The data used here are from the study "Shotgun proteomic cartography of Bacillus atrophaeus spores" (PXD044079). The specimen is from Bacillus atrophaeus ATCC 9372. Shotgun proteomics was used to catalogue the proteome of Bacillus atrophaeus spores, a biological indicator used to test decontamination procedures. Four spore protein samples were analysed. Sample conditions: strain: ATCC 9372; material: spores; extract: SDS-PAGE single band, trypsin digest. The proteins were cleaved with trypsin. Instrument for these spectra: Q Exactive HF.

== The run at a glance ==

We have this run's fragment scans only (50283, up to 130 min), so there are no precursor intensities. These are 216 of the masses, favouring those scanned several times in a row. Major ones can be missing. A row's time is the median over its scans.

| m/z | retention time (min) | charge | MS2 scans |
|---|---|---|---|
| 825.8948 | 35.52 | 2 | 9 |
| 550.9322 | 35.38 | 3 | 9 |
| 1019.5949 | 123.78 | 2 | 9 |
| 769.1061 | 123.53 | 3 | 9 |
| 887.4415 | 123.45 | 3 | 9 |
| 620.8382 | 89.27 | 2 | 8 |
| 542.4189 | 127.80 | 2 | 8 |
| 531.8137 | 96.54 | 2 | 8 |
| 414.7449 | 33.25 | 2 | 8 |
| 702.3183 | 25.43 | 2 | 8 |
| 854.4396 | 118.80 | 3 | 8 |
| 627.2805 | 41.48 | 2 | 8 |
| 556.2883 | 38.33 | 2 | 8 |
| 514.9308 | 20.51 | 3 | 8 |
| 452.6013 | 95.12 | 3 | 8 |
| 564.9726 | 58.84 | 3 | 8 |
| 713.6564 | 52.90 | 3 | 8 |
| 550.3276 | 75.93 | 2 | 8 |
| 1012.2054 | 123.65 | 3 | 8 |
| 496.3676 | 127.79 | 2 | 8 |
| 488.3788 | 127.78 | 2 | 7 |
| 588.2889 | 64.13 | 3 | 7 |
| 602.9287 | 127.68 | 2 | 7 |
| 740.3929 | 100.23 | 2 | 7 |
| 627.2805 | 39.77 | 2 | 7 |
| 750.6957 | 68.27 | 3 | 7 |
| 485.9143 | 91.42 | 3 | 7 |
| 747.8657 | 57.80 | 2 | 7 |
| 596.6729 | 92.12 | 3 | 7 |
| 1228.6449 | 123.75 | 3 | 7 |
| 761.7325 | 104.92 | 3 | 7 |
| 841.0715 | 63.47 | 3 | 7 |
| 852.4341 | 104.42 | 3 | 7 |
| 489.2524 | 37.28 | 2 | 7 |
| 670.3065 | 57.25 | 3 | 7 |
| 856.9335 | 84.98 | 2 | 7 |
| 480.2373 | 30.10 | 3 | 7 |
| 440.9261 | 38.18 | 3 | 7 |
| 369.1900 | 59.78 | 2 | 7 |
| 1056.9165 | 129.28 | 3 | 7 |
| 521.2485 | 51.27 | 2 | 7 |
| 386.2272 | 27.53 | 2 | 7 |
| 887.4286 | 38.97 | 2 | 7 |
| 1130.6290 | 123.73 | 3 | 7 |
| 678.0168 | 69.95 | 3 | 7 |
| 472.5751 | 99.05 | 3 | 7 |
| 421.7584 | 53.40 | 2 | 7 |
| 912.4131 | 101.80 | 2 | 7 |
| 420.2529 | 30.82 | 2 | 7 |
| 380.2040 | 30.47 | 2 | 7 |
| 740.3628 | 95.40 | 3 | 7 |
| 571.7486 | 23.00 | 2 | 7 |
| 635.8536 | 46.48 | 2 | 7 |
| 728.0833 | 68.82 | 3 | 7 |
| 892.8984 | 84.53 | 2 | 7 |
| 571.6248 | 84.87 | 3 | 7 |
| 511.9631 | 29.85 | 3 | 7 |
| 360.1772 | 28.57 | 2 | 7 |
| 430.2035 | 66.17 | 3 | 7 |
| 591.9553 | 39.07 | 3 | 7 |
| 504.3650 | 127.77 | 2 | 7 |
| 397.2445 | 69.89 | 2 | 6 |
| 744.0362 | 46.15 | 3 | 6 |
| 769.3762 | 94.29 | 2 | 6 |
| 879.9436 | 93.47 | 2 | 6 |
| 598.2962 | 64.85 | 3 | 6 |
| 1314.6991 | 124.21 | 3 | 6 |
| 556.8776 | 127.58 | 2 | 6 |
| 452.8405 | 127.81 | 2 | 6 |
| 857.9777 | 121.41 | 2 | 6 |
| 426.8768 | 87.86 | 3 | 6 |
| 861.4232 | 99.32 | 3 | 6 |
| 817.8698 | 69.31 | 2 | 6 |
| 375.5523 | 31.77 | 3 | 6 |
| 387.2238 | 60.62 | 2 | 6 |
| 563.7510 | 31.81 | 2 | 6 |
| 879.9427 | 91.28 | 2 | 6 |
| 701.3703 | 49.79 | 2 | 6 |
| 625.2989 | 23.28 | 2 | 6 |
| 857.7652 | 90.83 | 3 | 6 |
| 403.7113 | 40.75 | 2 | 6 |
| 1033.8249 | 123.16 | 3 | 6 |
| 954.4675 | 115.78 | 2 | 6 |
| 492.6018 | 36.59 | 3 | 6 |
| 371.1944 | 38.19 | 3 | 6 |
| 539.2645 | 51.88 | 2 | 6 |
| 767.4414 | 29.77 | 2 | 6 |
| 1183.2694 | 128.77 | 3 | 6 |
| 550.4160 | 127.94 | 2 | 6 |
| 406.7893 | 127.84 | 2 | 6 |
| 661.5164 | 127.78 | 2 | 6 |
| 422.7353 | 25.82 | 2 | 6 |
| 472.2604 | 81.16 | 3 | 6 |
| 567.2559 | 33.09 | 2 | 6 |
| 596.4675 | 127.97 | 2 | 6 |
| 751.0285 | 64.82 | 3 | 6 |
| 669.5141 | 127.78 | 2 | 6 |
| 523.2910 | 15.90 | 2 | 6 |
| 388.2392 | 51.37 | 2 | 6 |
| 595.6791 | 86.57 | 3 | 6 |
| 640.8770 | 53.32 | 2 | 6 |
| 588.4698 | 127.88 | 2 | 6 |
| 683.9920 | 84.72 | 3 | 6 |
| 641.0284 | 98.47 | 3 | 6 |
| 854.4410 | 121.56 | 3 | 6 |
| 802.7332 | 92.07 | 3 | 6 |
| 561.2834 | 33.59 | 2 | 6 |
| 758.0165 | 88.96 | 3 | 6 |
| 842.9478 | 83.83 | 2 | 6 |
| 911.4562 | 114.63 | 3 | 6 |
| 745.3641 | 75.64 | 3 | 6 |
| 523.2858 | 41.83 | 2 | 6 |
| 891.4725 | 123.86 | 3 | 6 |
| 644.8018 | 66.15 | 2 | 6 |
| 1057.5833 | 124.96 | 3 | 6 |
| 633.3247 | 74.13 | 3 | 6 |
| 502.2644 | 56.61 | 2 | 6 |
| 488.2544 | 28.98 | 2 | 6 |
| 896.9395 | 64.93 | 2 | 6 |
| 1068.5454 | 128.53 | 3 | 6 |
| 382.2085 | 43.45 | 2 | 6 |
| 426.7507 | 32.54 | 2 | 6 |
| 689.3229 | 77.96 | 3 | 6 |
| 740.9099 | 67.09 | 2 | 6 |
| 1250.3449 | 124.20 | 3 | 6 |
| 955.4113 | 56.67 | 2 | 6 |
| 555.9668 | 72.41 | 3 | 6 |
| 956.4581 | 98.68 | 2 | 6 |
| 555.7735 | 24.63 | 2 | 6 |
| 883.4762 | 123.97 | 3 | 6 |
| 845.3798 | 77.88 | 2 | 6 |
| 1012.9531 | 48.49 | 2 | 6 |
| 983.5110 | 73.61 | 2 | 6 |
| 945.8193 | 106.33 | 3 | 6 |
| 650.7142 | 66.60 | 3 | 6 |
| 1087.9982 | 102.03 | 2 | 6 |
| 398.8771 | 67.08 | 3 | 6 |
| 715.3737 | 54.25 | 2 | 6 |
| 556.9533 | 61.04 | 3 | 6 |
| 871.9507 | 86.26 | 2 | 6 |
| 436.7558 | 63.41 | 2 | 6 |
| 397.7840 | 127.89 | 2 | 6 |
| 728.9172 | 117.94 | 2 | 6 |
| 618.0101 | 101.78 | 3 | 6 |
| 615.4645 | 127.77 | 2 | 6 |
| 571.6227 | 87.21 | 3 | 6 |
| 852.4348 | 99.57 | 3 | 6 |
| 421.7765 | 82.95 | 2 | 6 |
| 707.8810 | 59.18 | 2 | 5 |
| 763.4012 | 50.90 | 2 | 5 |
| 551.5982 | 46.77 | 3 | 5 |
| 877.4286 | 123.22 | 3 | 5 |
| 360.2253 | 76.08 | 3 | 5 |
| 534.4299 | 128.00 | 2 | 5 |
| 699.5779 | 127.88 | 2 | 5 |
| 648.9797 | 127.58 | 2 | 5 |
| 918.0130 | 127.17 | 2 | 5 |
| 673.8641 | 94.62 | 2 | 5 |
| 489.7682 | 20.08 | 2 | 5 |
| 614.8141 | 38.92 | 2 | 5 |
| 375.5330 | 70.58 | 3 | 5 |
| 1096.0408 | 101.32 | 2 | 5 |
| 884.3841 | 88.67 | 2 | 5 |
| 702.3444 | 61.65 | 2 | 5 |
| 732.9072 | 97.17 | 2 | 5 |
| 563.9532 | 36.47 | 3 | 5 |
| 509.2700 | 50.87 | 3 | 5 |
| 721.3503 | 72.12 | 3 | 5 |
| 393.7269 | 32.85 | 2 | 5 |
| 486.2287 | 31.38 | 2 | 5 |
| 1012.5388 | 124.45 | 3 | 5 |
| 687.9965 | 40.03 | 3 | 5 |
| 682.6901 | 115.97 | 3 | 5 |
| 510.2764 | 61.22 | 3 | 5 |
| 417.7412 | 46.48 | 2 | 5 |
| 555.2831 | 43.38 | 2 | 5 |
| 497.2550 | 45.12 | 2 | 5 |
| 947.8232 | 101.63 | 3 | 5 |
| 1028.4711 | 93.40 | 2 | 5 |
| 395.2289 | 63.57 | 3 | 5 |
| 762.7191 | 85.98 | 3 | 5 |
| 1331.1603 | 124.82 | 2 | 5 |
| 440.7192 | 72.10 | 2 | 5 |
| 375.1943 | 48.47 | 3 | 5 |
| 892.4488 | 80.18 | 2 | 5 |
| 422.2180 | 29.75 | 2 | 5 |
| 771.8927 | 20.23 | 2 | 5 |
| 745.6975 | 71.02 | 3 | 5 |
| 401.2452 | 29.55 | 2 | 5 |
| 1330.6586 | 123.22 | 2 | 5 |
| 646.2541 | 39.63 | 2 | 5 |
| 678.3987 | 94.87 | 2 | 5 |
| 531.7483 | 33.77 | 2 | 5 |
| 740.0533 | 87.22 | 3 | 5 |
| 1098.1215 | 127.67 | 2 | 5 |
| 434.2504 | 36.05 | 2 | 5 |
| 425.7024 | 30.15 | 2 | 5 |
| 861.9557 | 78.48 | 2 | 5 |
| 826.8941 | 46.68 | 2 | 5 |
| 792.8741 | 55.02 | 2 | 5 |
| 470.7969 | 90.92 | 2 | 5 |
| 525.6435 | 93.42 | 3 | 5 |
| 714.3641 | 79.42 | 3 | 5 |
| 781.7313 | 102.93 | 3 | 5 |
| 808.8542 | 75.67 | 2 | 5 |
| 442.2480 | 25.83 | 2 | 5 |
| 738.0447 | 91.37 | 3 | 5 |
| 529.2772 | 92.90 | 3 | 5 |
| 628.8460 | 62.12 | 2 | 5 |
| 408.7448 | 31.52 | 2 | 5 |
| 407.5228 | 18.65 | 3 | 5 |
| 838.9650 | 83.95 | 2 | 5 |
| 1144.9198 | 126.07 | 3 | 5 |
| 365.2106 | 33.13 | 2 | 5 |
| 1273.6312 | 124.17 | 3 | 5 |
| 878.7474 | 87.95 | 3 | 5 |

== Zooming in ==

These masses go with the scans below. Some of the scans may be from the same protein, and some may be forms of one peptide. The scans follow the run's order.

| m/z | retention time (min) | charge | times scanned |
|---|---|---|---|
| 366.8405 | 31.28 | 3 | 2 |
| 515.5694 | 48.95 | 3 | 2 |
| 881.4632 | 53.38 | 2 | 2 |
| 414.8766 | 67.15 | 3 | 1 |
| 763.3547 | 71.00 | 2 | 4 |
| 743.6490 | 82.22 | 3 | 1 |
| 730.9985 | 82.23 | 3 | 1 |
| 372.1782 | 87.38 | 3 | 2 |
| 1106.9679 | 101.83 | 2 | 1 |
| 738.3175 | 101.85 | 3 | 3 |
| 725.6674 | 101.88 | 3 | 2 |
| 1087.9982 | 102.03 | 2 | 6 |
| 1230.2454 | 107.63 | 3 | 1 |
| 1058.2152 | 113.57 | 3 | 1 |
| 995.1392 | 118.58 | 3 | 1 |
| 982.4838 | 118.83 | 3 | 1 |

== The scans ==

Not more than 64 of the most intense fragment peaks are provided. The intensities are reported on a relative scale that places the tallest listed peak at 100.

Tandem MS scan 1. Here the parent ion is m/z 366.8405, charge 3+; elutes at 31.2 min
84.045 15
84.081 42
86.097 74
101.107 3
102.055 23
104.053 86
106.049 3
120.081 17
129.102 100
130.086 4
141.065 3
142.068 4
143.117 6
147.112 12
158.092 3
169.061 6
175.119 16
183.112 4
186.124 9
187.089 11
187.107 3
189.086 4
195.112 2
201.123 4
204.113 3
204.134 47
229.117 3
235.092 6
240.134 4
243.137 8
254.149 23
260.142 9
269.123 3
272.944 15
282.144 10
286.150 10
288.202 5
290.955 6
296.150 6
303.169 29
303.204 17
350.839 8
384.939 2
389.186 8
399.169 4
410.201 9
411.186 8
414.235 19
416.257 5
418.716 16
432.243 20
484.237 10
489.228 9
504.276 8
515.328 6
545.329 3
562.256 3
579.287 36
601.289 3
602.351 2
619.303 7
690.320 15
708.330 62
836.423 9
Explained peaks: immonium E-H2O 84.045 | immonium K-NH3 84.081 | immonium K 101.107 | immonium E 102.055 | immonium M 104.053 | immonium F 120.081 | y(1)-NH3 158.092 | y(1) 175.119 | b(3)-H2O^2 187.089 | a(2) 235.092 | y(2)-NH3 286.150 | int(MKE) 389.186 | y(6)-NH3^2 410.201 | y(6)^2 418.716 | y(7)^2 484.237 | y(4)-NH3 562.256 | y(4) 579.287 | y(5)-H2O 690.320 | y(5) 708.330 | y(6) 836.423
Assignment: MMKEFEQR (0.99)
Source protein: Trigger factor (tig, A0ABM5LZT8)
Likely co-fragmented peptide: EGIEVGK (2+, m/z 366.20): y(1) 147.112 | y(2) 204.134 | y(3) 303.204 | y(4) 432.243 | y(5) 545.329 | y(6) 602.351

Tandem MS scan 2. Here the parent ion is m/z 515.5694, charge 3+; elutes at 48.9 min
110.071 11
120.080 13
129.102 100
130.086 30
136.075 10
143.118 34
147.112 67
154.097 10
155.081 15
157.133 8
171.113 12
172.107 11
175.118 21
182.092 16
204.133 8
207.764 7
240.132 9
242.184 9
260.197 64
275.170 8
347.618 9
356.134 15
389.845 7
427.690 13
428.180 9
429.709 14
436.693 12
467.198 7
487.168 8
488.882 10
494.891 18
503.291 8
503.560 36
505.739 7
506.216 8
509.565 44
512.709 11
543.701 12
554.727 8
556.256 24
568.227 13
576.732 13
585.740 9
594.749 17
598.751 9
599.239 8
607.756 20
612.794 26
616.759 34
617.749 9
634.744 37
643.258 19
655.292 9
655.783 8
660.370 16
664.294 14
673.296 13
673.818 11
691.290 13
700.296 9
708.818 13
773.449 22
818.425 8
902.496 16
Explained peaks: y(1)-H2O 129.102 | y(1)-NH3 130.086 | int(IG-CO) 143.118 | y(1) 147.112 | int(IG) 171.113 | a(2) 172.107 | b(2)-H2O 182.092 | y(2)-H2O 242.184 | y(2) 260.197 | y(7)-H2O^2 427.690 | y(7)-NH3^2 428.180 | y(7)^2 436.693 | precursor-H2O^3 509.565 | b(11)-H2O^2 576.732 | b(11)^2 585.740 | y(11)-H2O^2 607.756 | y(11)^2 616.759 | b(12)-NH3^2 634.744 | b(12)^2 643.258 | y(12)-H2O^2 664.294 | y(12)^2 673.296 | b(13)-NH3^2 691.290 | y(13)-NH3^2 700.296 | y(13)^2 708.818
Assignment: QAIGSTDAMKEDLK + a calcium ion in place of two protons (+37.947 Da) (site open) (0.90)
Source protein: Trigger factor (tig, A0ABM5LZT8)

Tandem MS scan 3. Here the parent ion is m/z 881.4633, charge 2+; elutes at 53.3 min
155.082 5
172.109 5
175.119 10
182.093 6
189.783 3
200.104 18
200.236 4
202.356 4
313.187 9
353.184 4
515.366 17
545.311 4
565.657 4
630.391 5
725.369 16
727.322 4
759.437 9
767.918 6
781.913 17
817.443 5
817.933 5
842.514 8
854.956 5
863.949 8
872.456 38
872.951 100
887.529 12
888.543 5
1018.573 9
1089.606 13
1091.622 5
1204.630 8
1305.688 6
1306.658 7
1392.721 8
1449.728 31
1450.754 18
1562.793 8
Against scan 2, the neutral mass is about 217.23 Da heavier. Shifted by that mass, divided by the ion's charge: scan 2's y(7)^2 to 545.311 (y(9)^2 here), y(11)^2 to 725.369 (y(13)^2 here), y(12)^2 to 781.913 (y(14)^2 here), y(13)^2 to 817.443 (y(15)^2 here).
Explained peaks: a(2) 172.109 | y(1) 175.119 | b(2)-H2O 182.093 | b(2) 200.104 | b(3) 313.187 | b(4)-NH3 353.184 | y(4) 515.366 | y(9)^2 545.311 | y(5) 630.391 | y(13)^2 725.369 | b(8)-NH3 727.322 | y(6) 759.437 | y(14)^2 781.913 | y(15)^2 817.443 | precursor-H2O^2 872.456 | precursor-NH3^2 872.951 | y(7) 887.529 | y(8) 1018.573 | y(9) 1089.606 | y(10) 1204.630 | y(11) 1305.688 | y(12) 1392.721 | y(13) 1449.728 | y(14) 1562.793
Assignment: QAIGSTDAMKEDLKVR (0.99)
Source protein: Trigger factor (tig, A0ABM5LZT8)

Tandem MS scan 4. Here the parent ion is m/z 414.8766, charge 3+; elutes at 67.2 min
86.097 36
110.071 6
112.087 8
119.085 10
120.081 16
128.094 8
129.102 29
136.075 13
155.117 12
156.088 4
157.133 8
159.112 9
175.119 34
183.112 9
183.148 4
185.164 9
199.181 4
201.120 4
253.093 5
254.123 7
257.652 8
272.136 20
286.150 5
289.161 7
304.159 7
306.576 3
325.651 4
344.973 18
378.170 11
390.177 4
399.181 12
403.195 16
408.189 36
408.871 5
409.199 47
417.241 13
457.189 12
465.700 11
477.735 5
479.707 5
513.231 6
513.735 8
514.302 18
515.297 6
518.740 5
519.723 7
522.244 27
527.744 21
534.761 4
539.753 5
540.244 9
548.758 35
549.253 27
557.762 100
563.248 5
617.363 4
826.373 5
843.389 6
Explained peaks: immonium L/I 86.097 | immonium R-NH3 112.087 | immonium F 120.081 | y(1) 175.119 | b(2)-NH3 183.112 | y(2)-NH3 272.136 | y(2) 289.161 | y(5)-H2O^2 325.651 | y(6)-H2O^2 399.181 | y(6)^2 408.189 | precursor-H2O^3 408.871 | precursor-NH3^3 409.199 | y(7)-NH3^2 457.189 | y(7)^2 465.700 | b(8)^2 477.735 | y(8)-NH3^2 513.735 | y(8)^2 522.244 | y(9)-H2O^2 548.758 | y(9)-NH3^2 549.253 | y(9)^2 557.762
Assignment: KAIDFLVENR, carrying a calcium ion in place of two protons (+37.947 Da) at an undetermined site (0.90)
Source protein: Trigger factor (tig, A0ABM5LZT8)

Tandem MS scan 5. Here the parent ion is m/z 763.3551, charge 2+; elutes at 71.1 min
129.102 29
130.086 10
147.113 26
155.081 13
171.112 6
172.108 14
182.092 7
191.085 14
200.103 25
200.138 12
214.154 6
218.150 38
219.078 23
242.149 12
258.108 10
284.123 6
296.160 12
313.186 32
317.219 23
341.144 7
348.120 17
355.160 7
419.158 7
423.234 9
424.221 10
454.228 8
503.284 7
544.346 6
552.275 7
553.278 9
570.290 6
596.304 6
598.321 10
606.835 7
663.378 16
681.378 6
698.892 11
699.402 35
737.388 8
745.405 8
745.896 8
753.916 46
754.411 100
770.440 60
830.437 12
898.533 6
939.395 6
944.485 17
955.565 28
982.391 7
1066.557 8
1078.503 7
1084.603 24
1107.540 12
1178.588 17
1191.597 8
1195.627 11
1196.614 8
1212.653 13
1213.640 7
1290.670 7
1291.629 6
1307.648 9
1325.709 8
Explained peaks: y(1)-H2O 129.102 | y(1)-NH3 130.086 | y(1) 147.113 | b(2)-CH4SO 155.081 | a(2) 191.085 | b(2) 219.078 | b(3)-CH4SO 284.123 | b(3) 348.120 | b(4)-CH4SO 355.160 | b(4) 419.158 | y(4) 503.284 | y(6) 699.402 | y(7) 830.437 | y(8) 944.485 | y(9) 1107.540 | y(10) 1178.588 | y(11) 1307.648
Assignment: M(ox)AEAYNMPVENIK (0.99)
Source protein: Trigger factor (tig, A0ABM5LZT8)

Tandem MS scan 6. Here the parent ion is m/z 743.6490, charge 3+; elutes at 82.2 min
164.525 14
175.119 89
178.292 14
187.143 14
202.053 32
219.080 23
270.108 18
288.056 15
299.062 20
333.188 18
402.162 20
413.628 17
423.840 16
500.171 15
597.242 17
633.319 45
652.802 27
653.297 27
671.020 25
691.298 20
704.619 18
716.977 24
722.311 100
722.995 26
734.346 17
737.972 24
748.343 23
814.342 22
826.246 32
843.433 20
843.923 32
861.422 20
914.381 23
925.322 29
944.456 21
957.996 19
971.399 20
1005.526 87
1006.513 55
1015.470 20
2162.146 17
Explained peaks: y(1) 175.119 | b(3)-H2O 270.108 | b(4) 402.162 | y(5) 633.319 | y(11)^2 652.802 | precursor-CH4SO^3 722.311 | precursor-NH3^3 737.972 | y(6) 748.343 | y(14)^2 814.342 | b(8) 826.246 | y(7)-H2O 843.433 | y(7) 861.422 | y(16)^2 914.381 | b(9) 925.322 | y(8)-CH4SO 944.456 | y(17)^2 971.399
Assignment: ASENAEADVPQAM(ox)IDTELDR with a calcium ion in place of two protons (+37.947 Da) (unlocalised) (0.40)
Source protein: Trigger factor (tig, A0ABM5LZT8), if the peptide is right

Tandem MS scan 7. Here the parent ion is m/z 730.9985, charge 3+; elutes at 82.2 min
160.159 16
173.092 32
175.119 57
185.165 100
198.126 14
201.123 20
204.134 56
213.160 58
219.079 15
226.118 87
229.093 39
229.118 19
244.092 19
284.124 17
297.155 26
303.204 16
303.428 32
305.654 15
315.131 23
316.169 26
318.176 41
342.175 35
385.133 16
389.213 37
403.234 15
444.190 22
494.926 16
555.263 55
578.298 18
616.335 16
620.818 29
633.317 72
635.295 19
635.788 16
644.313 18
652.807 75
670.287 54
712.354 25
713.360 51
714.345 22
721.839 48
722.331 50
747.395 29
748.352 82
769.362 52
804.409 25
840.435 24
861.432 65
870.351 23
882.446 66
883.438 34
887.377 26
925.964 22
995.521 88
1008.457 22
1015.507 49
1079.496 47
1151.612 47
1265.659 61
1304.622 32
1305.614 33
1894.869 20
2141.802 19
Explained peaks: y(1) 175.119 | int(PQA) 297.155 | int(ENA) 315.131 | b(4)-NH3 385.133 | y(3) 403.234 | int(PQAM(ox)) 444.190 | y(5) 633.317 | y(17)^3 635.295 | y(11)^2 652.807 | y(6) 748.352 | y(7) 861.432 | b(9)-NH3 870.351 | b(9) 887.377 | y(8) 1008.457 | y(9)-CH4SO 1015.507 | y(9) 1079.496 | y(11) 1304.622
Assignment: ASENAEADVPQAM(ox)IDTELDR (0.90)
Source protein: Trigger factor (tig, A0ABM5LZT8)

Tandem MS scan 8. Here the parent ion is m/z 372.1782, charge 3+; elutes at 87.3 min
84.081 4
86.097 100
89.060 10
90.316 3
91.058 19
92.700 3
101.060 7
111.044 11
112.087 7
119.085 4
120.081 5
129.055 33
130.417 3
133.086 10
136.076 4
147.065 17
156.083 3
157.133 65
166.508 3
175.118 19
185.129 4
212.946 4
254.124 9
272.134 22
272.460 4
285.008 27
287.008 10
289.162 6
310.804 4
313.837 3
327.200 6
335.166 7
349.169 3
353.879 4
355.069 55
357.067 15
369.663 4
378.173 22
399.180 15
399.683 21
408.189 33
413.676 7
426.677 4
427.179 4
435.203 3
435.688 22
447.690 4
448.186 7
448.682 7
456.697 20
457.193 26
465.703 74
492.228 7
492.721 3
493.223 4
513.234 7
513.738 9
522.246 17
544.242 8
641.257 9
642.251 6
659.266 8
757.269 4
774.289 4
Against scan 4, this peptide measures about 128.10 Da lighter. Shared peaks include that scan's y(1), y(2), y(6)^2, y(7)^2 and y(8)^2.
Explained peaks: immonium L/I 86.097 | immonium R-NH3 112.087 | immonium F 120.081 | a(2) 157.133 | y(1) 175.118 | b(2) 185.129 | y(2)-NH3 272.134 | y(6)^3 272.460 | y(2) 289.162 | y(7)^3 310.804 | y(6)-H2O^2 399.180 | y(6)^2 408.189 | y(7)-H2O^2 456.697 | y(7)-NH3^2 457.193 | y(7)^2 465.703 | y(8)-H2O^2 513.234 | y(8)-H2O^2 13C 513.738 | y(8)^2 522.246
Assignment: AIDFLVENR + a calcium ion in place of two protons (+37.947 Da) (site open) (0.85)
Source protein: Trigger factor (tig, A0ABM5LZT8)

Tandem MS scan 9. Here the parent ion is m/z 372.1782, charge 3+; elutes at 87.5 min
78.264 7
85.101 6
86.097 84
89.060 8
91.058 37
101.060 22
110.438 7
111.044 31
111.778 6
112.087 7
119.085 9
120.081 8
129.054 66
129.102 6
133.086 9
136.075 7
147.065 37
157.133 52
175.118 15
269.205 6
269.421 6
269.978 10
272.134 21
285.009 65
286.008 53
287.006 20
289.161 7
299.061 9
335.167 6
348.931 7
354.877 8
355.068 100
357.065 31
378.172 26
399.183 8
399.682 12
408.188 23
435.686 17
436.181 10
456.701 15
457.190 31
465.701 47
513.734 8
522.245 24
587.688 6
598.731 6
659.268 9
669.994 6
The same precursor as scan 8 and at about the same time. The peaks in common include scan 8's y(1), y(2), y(6)^2, y(7)^2 and y(8)^2.
Explained peaks: immonium L/I 86.097 | immonium R-NH3 112.087 | immonium F 120.081 | a(2) 157.133 | y(1) 175.118 | y(2)-NH3 272.134 | y(2) 289.161 | y(6)-H2O^2 399.183 | y(6)^2 408.188 | y(7)-H2O^2 456.701 | y(7)-NH3^2 457.190 | y(7)^2 465.701 | y(8)-NH3^2 513.734 | y(8)^2 522.245
Assignment: AIDFLVENR, carrying a calcium ion in place of two protons (+37.947 Da) at an undetermined site (0.90)
Source protein: Trigger factor (tig, A0ABM5LZT8)

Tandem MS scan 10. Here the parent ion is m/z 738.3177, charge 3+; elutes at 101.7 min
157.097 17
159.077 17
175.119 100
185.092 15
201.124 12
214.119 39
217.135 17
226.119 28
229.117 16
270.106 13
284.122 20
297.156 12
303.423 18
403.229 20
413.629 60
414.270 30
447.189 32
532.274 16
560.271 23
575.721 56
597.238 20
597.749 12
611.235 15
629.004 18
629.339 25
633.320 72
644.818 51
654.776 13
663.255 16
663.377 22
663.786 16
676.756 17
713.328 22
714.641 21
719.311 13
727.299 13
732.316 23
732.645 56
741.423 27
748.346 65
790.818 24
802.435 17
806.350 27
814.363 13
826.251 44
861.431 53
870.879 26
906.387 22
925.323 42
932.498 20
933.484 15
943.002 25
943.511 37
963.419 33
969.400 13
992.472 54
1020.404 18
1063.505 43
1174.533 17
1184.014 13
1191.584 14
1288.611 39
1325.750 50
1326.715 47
Compared with scan 7, the neutral mass is about 21.96 Da heavier. The peaks in common include that scan's y(1), y(3), y(5), y(6) and y(7).
Explained peaks: b(2) 159.077 | y(1) 175.119 | int(ID-CO) 201.124 | int(PQ) 226.119 | int(ID) 229.117 | b(3)-H2O 270.106 | int(PQA) 297.156 | y(3) 403.229 | y(4) 532.274 | y(5) 633.320 | y(11)^2 644.818 | y(19)^3 714.641 | precursor-H2O^3 732.316 | precursor-NH3^3 732.645 | y(6) 748.346 | y(14)^2 806.350 | b(8) 826.251 | y(7) 861.431 | y(15)^2 870.879 | y(16)^2 906.387 | b(9) 925.323 | y(17)^2 963.419 | y(8) 992.472 | y(9) 1063.505 | y(10)-NH3 1174.533 | y(10) 1191.584 | y(11) 1288.611
Assignment: ASENAEADVPQAMIDTELDR with a calcium ion in place of two protons (+37.947 Da) (unlocalised) (0.90)
Source protein: Trigger factor (tig, A0ABM5LZT8)

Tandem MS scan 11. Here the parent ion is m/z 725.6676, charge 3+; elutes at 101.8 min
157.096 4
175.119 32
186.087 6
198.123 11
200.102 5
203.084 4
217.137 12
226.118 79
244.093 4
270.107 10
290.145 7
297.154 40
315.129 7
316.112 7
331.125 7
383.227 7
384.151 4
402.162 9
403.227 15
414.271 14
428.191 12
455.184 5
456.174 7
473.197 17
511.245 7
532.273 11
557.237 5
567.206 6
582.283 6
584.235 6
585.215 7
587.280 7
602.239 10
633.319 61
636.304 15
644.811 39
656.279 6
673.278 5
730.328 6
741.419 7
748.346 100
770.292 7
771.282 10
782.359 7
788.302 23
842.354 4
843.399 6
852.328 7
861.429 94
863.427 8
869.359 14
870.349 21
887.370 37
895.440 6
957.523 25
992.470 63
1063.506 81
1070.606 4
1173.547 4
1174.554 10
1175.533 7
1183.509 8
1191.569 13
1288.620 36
Compared with scan 7, the neutral mass is about 15.99 Da lighter. Recurring here: that scan's b(9), y(1), y(3), y(5), y(6) and y(7). Moved by the same mass, divided by the ion's charge: that scan's y(8) to 992.470, y(9) to 1063.506, y(11) to 1288.620, y(11)^2 to 644.811.
Explained peaks: y(1) 175.119 | int(NA) 186.087 | int(PQ-CO) 198.123 | int(QA) 200.102 | int(AM) 203.084 | int(PQ) 226.118 | int(EN) 244.093 | b(3)-H2O 270.107 | y(2) 290.145 | int(PQA) 297.154 | int(ENA) 315.129 | int(EAD) 316.112 | int(SEN) 331.125 | b(4)-H2O 384.151 | b(4) 402.162 | y(3) 403.227 | b(5)-H2O 455.184 | b(5)-NH3 456.174 | b(5) 473.197 | y(4) 532.273 | b(6)-H2O 584.235 | b(6)-NH3 585.215 | y(10)-H2O^2 587.280 | b(6) 602.239 | y(5) 633.319 | y(11)-NH3^2 636.304 | y(11)^2 644.811 | b(7) 673.278 | y(6)-H2O 730.328 | y(6) 748.346 | b(8)-H2O 770.292 | b(8)-NH3 771.282 | b(8) 788.302 | y(7) 861.429 | b(9)-H2O 869.359 | b(9)-NH3 870.349 | b(9) 887.370 | y(8) 992.470 | y(9) 1063.506 | y(10)-H2O 1173.547 | b(12) 1183.509 | y(10) 1191.569 | y(11) 1288.620
Assignment: ASENAEADVPQAMIDTELDR (0.99)
Source protein: Trigger factor (tig, A0ABM5LZT8)

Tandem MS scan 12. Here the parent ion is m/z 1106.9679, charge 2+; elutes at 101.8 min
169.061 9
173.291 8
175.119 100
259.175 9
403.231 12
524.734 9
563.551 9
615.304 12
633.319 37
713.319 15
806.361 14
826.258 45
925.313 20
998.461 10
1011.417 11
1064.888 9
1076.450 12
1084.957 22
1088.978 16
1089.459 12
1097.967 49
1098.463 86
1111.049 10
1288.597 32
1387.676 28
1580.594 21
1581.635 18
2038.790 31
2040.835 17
Explained peaks: y(1) 175.119 | y(3) 403.231 | y(5)-H2O 615.304 | y(5) 633.319 | b(8) 826.258 | b(9) 925.313 | precursor-H2O^2 1097.967 | precursor-NH3^2 1098.463 | y(11) 1288.597 | y(12) 1387.676 | b(15) 1580.594 | b(19) 2038.790
Assignment: ASENAEADVPQAMIDTELDR plus a calcium ion in place of two protons (+37.947 Da), site not determined (0.40)
Source protein: Trigger factor (tig, A0ABM5LZT8), if the peptide is right

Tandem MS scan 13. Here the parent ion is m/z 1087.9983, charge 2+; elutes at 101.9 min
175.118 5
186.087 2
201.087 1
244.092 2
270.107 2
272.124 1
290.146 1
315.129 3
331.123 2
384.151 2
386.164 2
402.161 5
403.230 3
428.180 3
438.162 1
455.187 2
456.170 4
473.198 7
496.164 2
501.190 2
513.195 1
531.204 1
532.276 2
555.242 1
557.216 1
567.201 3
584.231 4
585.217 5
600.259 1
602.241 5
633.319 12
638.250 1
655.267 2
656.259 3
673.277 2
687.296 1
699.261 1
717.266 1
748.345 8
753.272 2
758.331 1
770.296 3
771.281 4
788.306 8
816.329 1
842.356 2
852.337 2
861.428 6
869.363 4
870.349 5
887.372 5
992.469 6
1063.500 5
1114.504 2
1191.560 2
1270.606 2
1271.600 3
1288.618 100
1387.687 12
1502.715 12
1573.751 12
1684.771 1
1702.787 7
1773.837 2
Same neutral mass as scan 11, in a different charge state and at about the same time. Recurring here: scan 11's y(4), y(5), y(6), y(7), y(8), y(9), y(10) and y(11).
Explained peaks: y(1) 175.118 | int(NA) 186.087 | int(AE) 201.087 | int(EN) 244.092 | b(3)-H2O 270.107 | int(AEA) 272.124 | y(2) 290.146 | int(ENA) 315.129 | int(SEN) 331.123 | b(4)-H2O 384.151 | int(NAEA) 386.164 | b(4) 402.161 | y(3) 403.230 | b(5)-H2O 455.187 | b(5)-NH3 456.170 | b(5) 473.198 | y(4) 532.276 | b(6)-H2O 584.231 | b(6)-NH3 585.217 | b(6) 602.241 | y(5) 633.319 | b(7)-H2O 655.267 | b(7) 673.277 | y(6) 748.345 | b(8)-H2O 770.296 | b(8)-NH3 771.281 | b(8) 788.306 | y(7) 861.428 | b(9)-H2O 869.363 | b(9)-NH3 870.349 | b(9) 887.372 | y(8) 992.469 | y(9) 1063.500 | y(10) 1191.560 | y(11)-H2O 1270.606 | y(11)-NH3 1271.600 | y(11) 1288.618 | y(12) 1387.687 | y(13) 1502.715 | y(14) 1573.751 | y(15)-H2O 1684.771 | y(15) 1702.787 | y(16) 1773.837
Assignment: ASENAEADVPQAMIDTELDR (0.99)
Source protein: Trigger factor (tig, A0ABM5LZT8)

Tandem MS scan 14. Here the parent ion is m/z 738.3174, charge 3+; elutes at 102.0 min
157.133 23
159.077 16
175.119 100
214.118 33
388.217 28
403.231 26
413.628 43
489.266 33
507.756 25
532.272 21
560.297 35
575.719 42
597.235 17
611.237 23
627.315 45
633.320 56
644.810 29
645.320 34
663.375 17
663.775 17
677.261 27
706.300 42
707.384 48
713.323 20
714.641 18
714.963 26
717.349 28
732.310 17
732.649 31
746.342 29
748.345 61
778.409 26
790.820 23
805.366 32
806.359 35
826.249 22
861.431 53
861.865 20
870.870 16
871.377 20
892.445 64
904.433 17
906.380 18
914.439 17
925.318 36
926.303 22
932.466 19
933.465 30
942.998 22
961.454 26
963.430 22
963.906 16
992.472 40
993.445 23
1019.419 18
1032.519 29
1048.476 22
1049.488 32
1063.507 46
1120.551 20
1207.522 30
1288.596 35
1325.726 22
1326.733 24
Same precursor as scan 10 and at about the same time. Recurring here: scan 10's y(6), y(7), y(8), y(9), y(11)^2, y(14)^2, y(15)^2 and y(16)^2.
Explained peaks: b(2) 159.077 | y(1) 175.119 | y(3) 403.231 | y(4) 532.272 | y(5) 633.320 | y(11)^2 644.810 | precursor-H2O^3 732.310 | precursor-NH3^3 732.649 | y(6) 748.345 | y(14)^2 806.359 | b(8) 826.249 | y(7) 861.431 | y(15)-H2O^2 861.865 | y(15)^2 870.870 | y(15)^2 13C 871.377 | y(16)^2 906.380 | b(9) 925.318 | y(8) 992.472 | y(18)-NH3^2 1019.419 | y(9) 1063.507
Assignment: ASENAEADVPQAMIDTELDR with a calcium ion in place of two protons (+37.947 Da) (unlocalised) (0.90)
Source protein: Trigger factor (tig, A0ABM5LZT8)

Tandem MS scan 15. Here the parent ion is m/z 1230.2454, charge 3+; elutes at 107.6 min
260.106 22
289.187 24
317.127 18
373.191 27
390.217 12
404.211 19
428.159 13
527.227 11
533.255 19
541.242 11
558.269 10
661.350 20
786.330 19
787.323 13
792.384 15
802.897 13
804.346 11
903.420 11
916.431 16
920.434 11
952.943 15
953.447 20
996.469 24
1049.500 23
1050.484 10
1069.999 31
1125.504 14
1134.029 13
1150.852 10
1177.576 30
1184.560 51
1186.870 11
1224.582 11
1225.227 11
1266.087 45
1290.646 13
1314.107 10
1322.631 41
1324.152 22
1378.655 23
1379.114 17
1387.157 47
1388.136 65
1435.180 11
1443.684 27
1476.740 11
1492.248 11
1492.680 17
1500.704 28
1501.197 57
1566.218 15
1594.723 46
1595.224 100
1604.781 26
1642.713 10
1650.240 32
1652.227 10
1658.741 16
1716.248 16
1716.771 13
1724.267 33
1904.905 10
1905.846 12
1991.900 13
Explained peaks: int(QM) 260.106 | y(3) 289.187 | int(MQG) 317.127 | b(3) 373.191 | y(4) 404.211 | y(5) 533.255 | b(5)-NH3 541.242 | b(5) 558.269 | y(6) 661.350 | b(7)-NH3 786.330 | y(7) 792.384 | y(14)^2 802.897 | y(8)-NH3 903.420 | b(8) 916.431 | y(8) 920.434 | y(17)^2 952.943 | y(17)^2 13C 953.447 | y(18)^2 996.469 | y(9) 1049.500 | y(19)^2 1069.999 | y(20)-NH3^2 1125.504 | y(20)^2 1134.029 | y(10) 1177.576 | y(21)^2 1184.560 | precursor-NH3^3 1224.582 | y(22)^2 1266.087 | y(11) 1290.646 | y(23)-NH3^2 1314.107 | y(23)^2 1322.631 | y(24)-NH3^2 1378.655 | y(24)^2 1387.157 | y(25)-NH3^2 1435.180 | y(25)^2 1443.684 | y(26)^2 1500.704 | y(26)^2 13C 1501.197 | y(27)^2 1566.218 | y(28)^2 1594.723 | y(28)^2 13C 1595.224 | y(14) 1604.781 | y(29)-NH3^2 1650.240 | y(29)^2 1658.741 | y(30)^2 1724.267 | y(17) 1904.905 | y(18) 1991.900
Assignment: LQMQGMNLELYTQFSGQDENALKEQMKEDAAK (0.99)
Source protein: Trigger factor (tig, A0ABM5LZT8)

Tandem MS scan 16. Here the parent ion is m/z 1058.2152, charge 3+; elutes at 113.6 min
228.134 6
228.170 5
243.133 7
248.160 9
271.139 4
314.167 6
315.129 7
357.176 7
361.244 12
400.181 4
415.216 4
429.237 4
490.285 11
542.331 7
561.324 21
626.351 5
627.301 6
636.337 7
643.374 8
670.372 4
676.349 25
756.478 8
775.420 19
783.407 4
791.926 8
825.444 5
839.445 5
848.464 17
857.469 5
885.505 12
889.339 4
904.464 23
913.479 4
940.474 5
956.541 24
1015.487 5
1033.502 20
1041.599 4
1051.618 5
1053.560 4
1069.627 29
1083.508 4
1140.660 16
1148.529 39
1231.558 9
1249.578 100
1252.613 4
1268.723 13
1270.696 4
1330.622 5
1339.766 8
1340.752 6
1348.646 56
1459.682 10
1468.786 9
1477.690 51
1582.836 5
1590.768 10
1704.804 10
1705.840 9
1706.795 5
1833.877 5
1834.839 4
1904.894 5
Explained peaks: int(NL) 228.134 | b(2) 228.170 | int(LE) 243.133 | y(2) 248.160 | int(AQA) 271.139 | int(AEN) 315.129 | int(ENL) 357.176 | y(3) 361.244 | int(AQAE) 400.181 | int(TLEA) 415.216 | y(4) 490.285 | b(5) 542.331 | y(5) 561.324 | b(6)-NH3 626.351 | b(6) 643.374 | b(13)^2 670.372 | y(6) 676.349 | y(7) 775.420 | b(15)-NH3^2 783.407 | b(15)^2 791.926 | b(16)^2 848.464 | b(8) 885.505 | y(8) 904.464 | b(9) 956.541 | y(9)-H2O 1015.487 | y(9) 1033.502 | b(10)-H2O 1051.618 | b(10) 1069.627 | b(11) 1140.660 | y(10) 1148.529 | y(11)-H2O 1231.558 | y(11) 1249.578 | b(12) 1268.723 | y(12)-H2O 1330.622 | b(13) 1339.766 | y(12) 1348.646 | y(13)-H2O 1459.682 | b(14) 1468.786 | y(13) 1477.690 | b(15) 1582.836 | y(14) 1590.768 | y(15) 1704.804 | y(16) 1833.877 | y(17) 1904.894
Assignment: VKSNLTLEAIAQAENLEVTDEEVDAELTK (0.90)
Source protein: Trigger factor (tig, A0ABM5LZT8)

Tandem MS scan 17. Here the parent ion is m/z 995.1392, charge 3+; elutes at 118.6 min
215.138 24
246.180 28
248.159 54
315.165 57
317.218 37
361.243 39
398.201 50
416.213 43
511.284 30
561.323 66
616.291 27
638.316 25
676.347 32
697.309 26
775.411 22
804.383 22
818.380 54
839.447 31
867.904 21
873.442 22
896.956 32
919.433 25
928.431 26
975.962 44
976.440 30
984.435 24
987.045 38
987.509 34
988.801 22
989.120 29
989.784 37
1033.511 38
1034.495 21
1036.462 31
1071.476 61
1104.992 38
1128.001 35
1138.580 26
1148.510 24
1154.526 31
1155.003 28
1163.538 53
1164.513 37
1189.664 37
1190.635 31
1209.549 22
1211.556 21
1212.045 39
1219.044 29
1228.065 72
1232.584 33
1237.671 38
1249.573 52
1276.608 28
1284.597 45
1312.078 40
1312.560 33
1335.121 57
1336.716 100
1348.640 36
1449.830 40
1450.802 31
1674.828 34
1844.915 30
Relative to scan 16, this peptide measures about 189.23 Da lighter. Shared peaks include that scan's y(2), y(3), y(5), y(6), y(7), y(9), y(11) and y(12).
Explained peaks: int(LT) 215.138 | y(2) 248.159 | b(3) 315.165 | y(3) 361.243 | b(4)-H2O 398.201 | b(4) 416.213 | b(5)-H2O 511.284 | y(5) 561.323 | y(11)-H2O^2 616.291 | y(6) 676.347 | y(7) 775.411 | precursor-H2O^3 989.120 | y(9) 1033.511 | y(19)^2 1071.476 | y(20)^2 1128.001 | y(21)-H2O^2 1154.526 | y(21)^2 1163.538 | y(22)-H2O^2 1219.044 | y(22)^2 1228.065 | y(11) 1249.573 | y(23)^2 1284.597 | y(24)^2 1335.121 | y(12) 1348.640
Assignment: SNLTLEAIAQAENLEVTDEEVDAELTK, carrying a potassium ion in place of a proton (+37.956 Da) at an undetermined site (0.90)
Source protein: Trigger factor (tig, A0ABM5LZT8)

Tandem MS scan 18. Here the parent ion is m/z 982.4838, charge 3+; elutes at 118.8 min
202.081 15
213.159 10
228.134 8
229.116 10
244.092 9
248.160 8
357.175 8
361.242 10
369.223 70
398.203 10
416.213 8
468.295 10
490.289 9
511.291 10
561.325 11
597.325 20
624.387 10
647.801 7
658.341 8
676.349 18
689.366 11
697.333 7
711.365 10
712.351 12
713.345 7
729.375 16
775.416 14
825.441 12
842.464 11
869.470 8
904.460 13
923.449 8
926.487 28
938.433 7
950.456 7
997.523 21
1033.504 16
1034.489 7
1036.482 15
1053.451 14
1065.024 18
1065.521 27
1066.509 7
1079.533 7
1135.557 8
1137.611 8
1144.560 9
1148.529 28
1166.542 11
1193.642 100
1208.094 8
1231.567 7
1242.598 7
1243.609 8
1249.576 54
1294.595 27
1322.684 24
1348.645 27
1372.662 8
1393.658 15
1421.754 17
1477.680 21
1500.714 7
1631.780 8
Relative to scan 17, the neutral mass is about 37.97 Da lighter. Shared peaks include that scan's y(2), y(3), y(5), y(6), y(7), y(9), y(11) and y(12). Shifted by that mass, divided by the ion's charge: scan 17's y(21)^2 to 1144.560.
Explained peaks: b(2) 202.081 | y(2) 248.160 | int(ENL) 357.175 | y(3) 361.242 | b(4)-H2O 398.203 | b(4) 416.213 | y(4) 490.289 | b(5)-H2O 511.291 | y(5) 561.325 | b(6) 658.341 | y(6) 676.349 | b(7)-H2O 711.365 | b(7)-NH3 712.351 | b(7) 729.375 | y(7) 775.416 | b(8)-NH3 825.441 | b(8) 842.464 | y(8) 904.460 | y(9) 1033.504 | y(21)-H2O^2 1135.557 | y(21)^2 1144.560 | y(10) 1148.529 | y(11)-H2O 1231.567 | y(11) 1249.576 | y(12) 1348.645 | y(13) 1477.680
Assignment: SNLTLEAIAQAENLEVTDEEVDAELTK (0.99)
Source protein: Trigger factor (tig, A0ABM5LZT8)

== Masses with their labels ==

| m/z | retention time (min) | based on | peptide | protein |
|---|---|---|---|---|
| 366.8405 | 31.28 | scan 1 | MMKEFEQR | tig |
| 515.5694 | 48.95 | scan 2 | QAIGSTDAMKEDLK with a calcium ion in place of two protons (+37.947 Da) (unlocalised) | tig |
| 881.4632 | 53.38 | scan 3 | QAIGSTDAMKEDLKVR | tig |
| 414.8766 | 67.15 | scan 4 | KAIDFLVENR plus a calcium ion in place of two protons (+37.947 Da), site not determined | tig |
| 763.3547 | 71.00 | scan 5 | M(ox)AEAYNMPVENIK | tig |
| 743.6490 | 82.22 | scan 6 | ASENAEADVPQAM(ox)IDTELDR with a calcium ion in place of two protons (+37.947 Da); the site is not settled (only a guess) | tig, if the peptide is right |
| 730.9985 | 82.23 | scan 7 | ASENAEADVPQAM(ox)IDTELDR | tig |
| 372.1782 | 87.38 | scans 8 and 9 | AIDFLVENR, carrying a calcium ion in place of two protons (+37.947 Da) at an undetermined site | tig |
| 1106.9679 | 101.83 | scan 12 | ASENAEADVPQAMIDTELDR plus a calcium ion in place of two protons (+37.947 Da), site not determined (only a guess) | tig, if the peptide is right |
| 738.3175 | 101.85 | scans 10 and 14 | ASENAEADVPQAMIDTELDR and a calcium ion in place of two protons (+37.947 Da), position not fixed by the fragments | tig |
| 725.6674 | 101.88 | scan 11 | ASENAEADVPQAMIDTELDR | tig |
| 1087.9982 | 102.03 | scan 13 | ASENAEADVPQAMIDTELDR | tig |
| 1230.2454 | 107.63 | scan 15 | LQMQGMNLELYTQFSGQDENALKEQMKEDAAK | tig |
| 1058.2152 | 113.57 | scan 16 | VKSNLTLEAIAQAENLEVTDEEVDAELTK | tig |
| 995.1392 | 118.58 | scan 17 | SNLTLEAIAQAENLEVTDEEVDAELTK and a potassium ion in place of a proton (+37.956 Da), position not fixed by the fragments | tig |
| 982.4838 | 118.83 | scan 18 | SNLTLEAIAQAENLEVTDEEVDAELTK | tig |

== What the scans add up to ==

- Scans 1, 2, 3, 4, 5, 7, 8, 9, 10, 11, 13, 14, 15, 16, 17 and 18: 10 peptides of Trigger factor (tig, A0ABM5LZT8). These scans cover residues 296-355 and 357-424 of its 424 residues. Scans 6 and 12 may belong here too.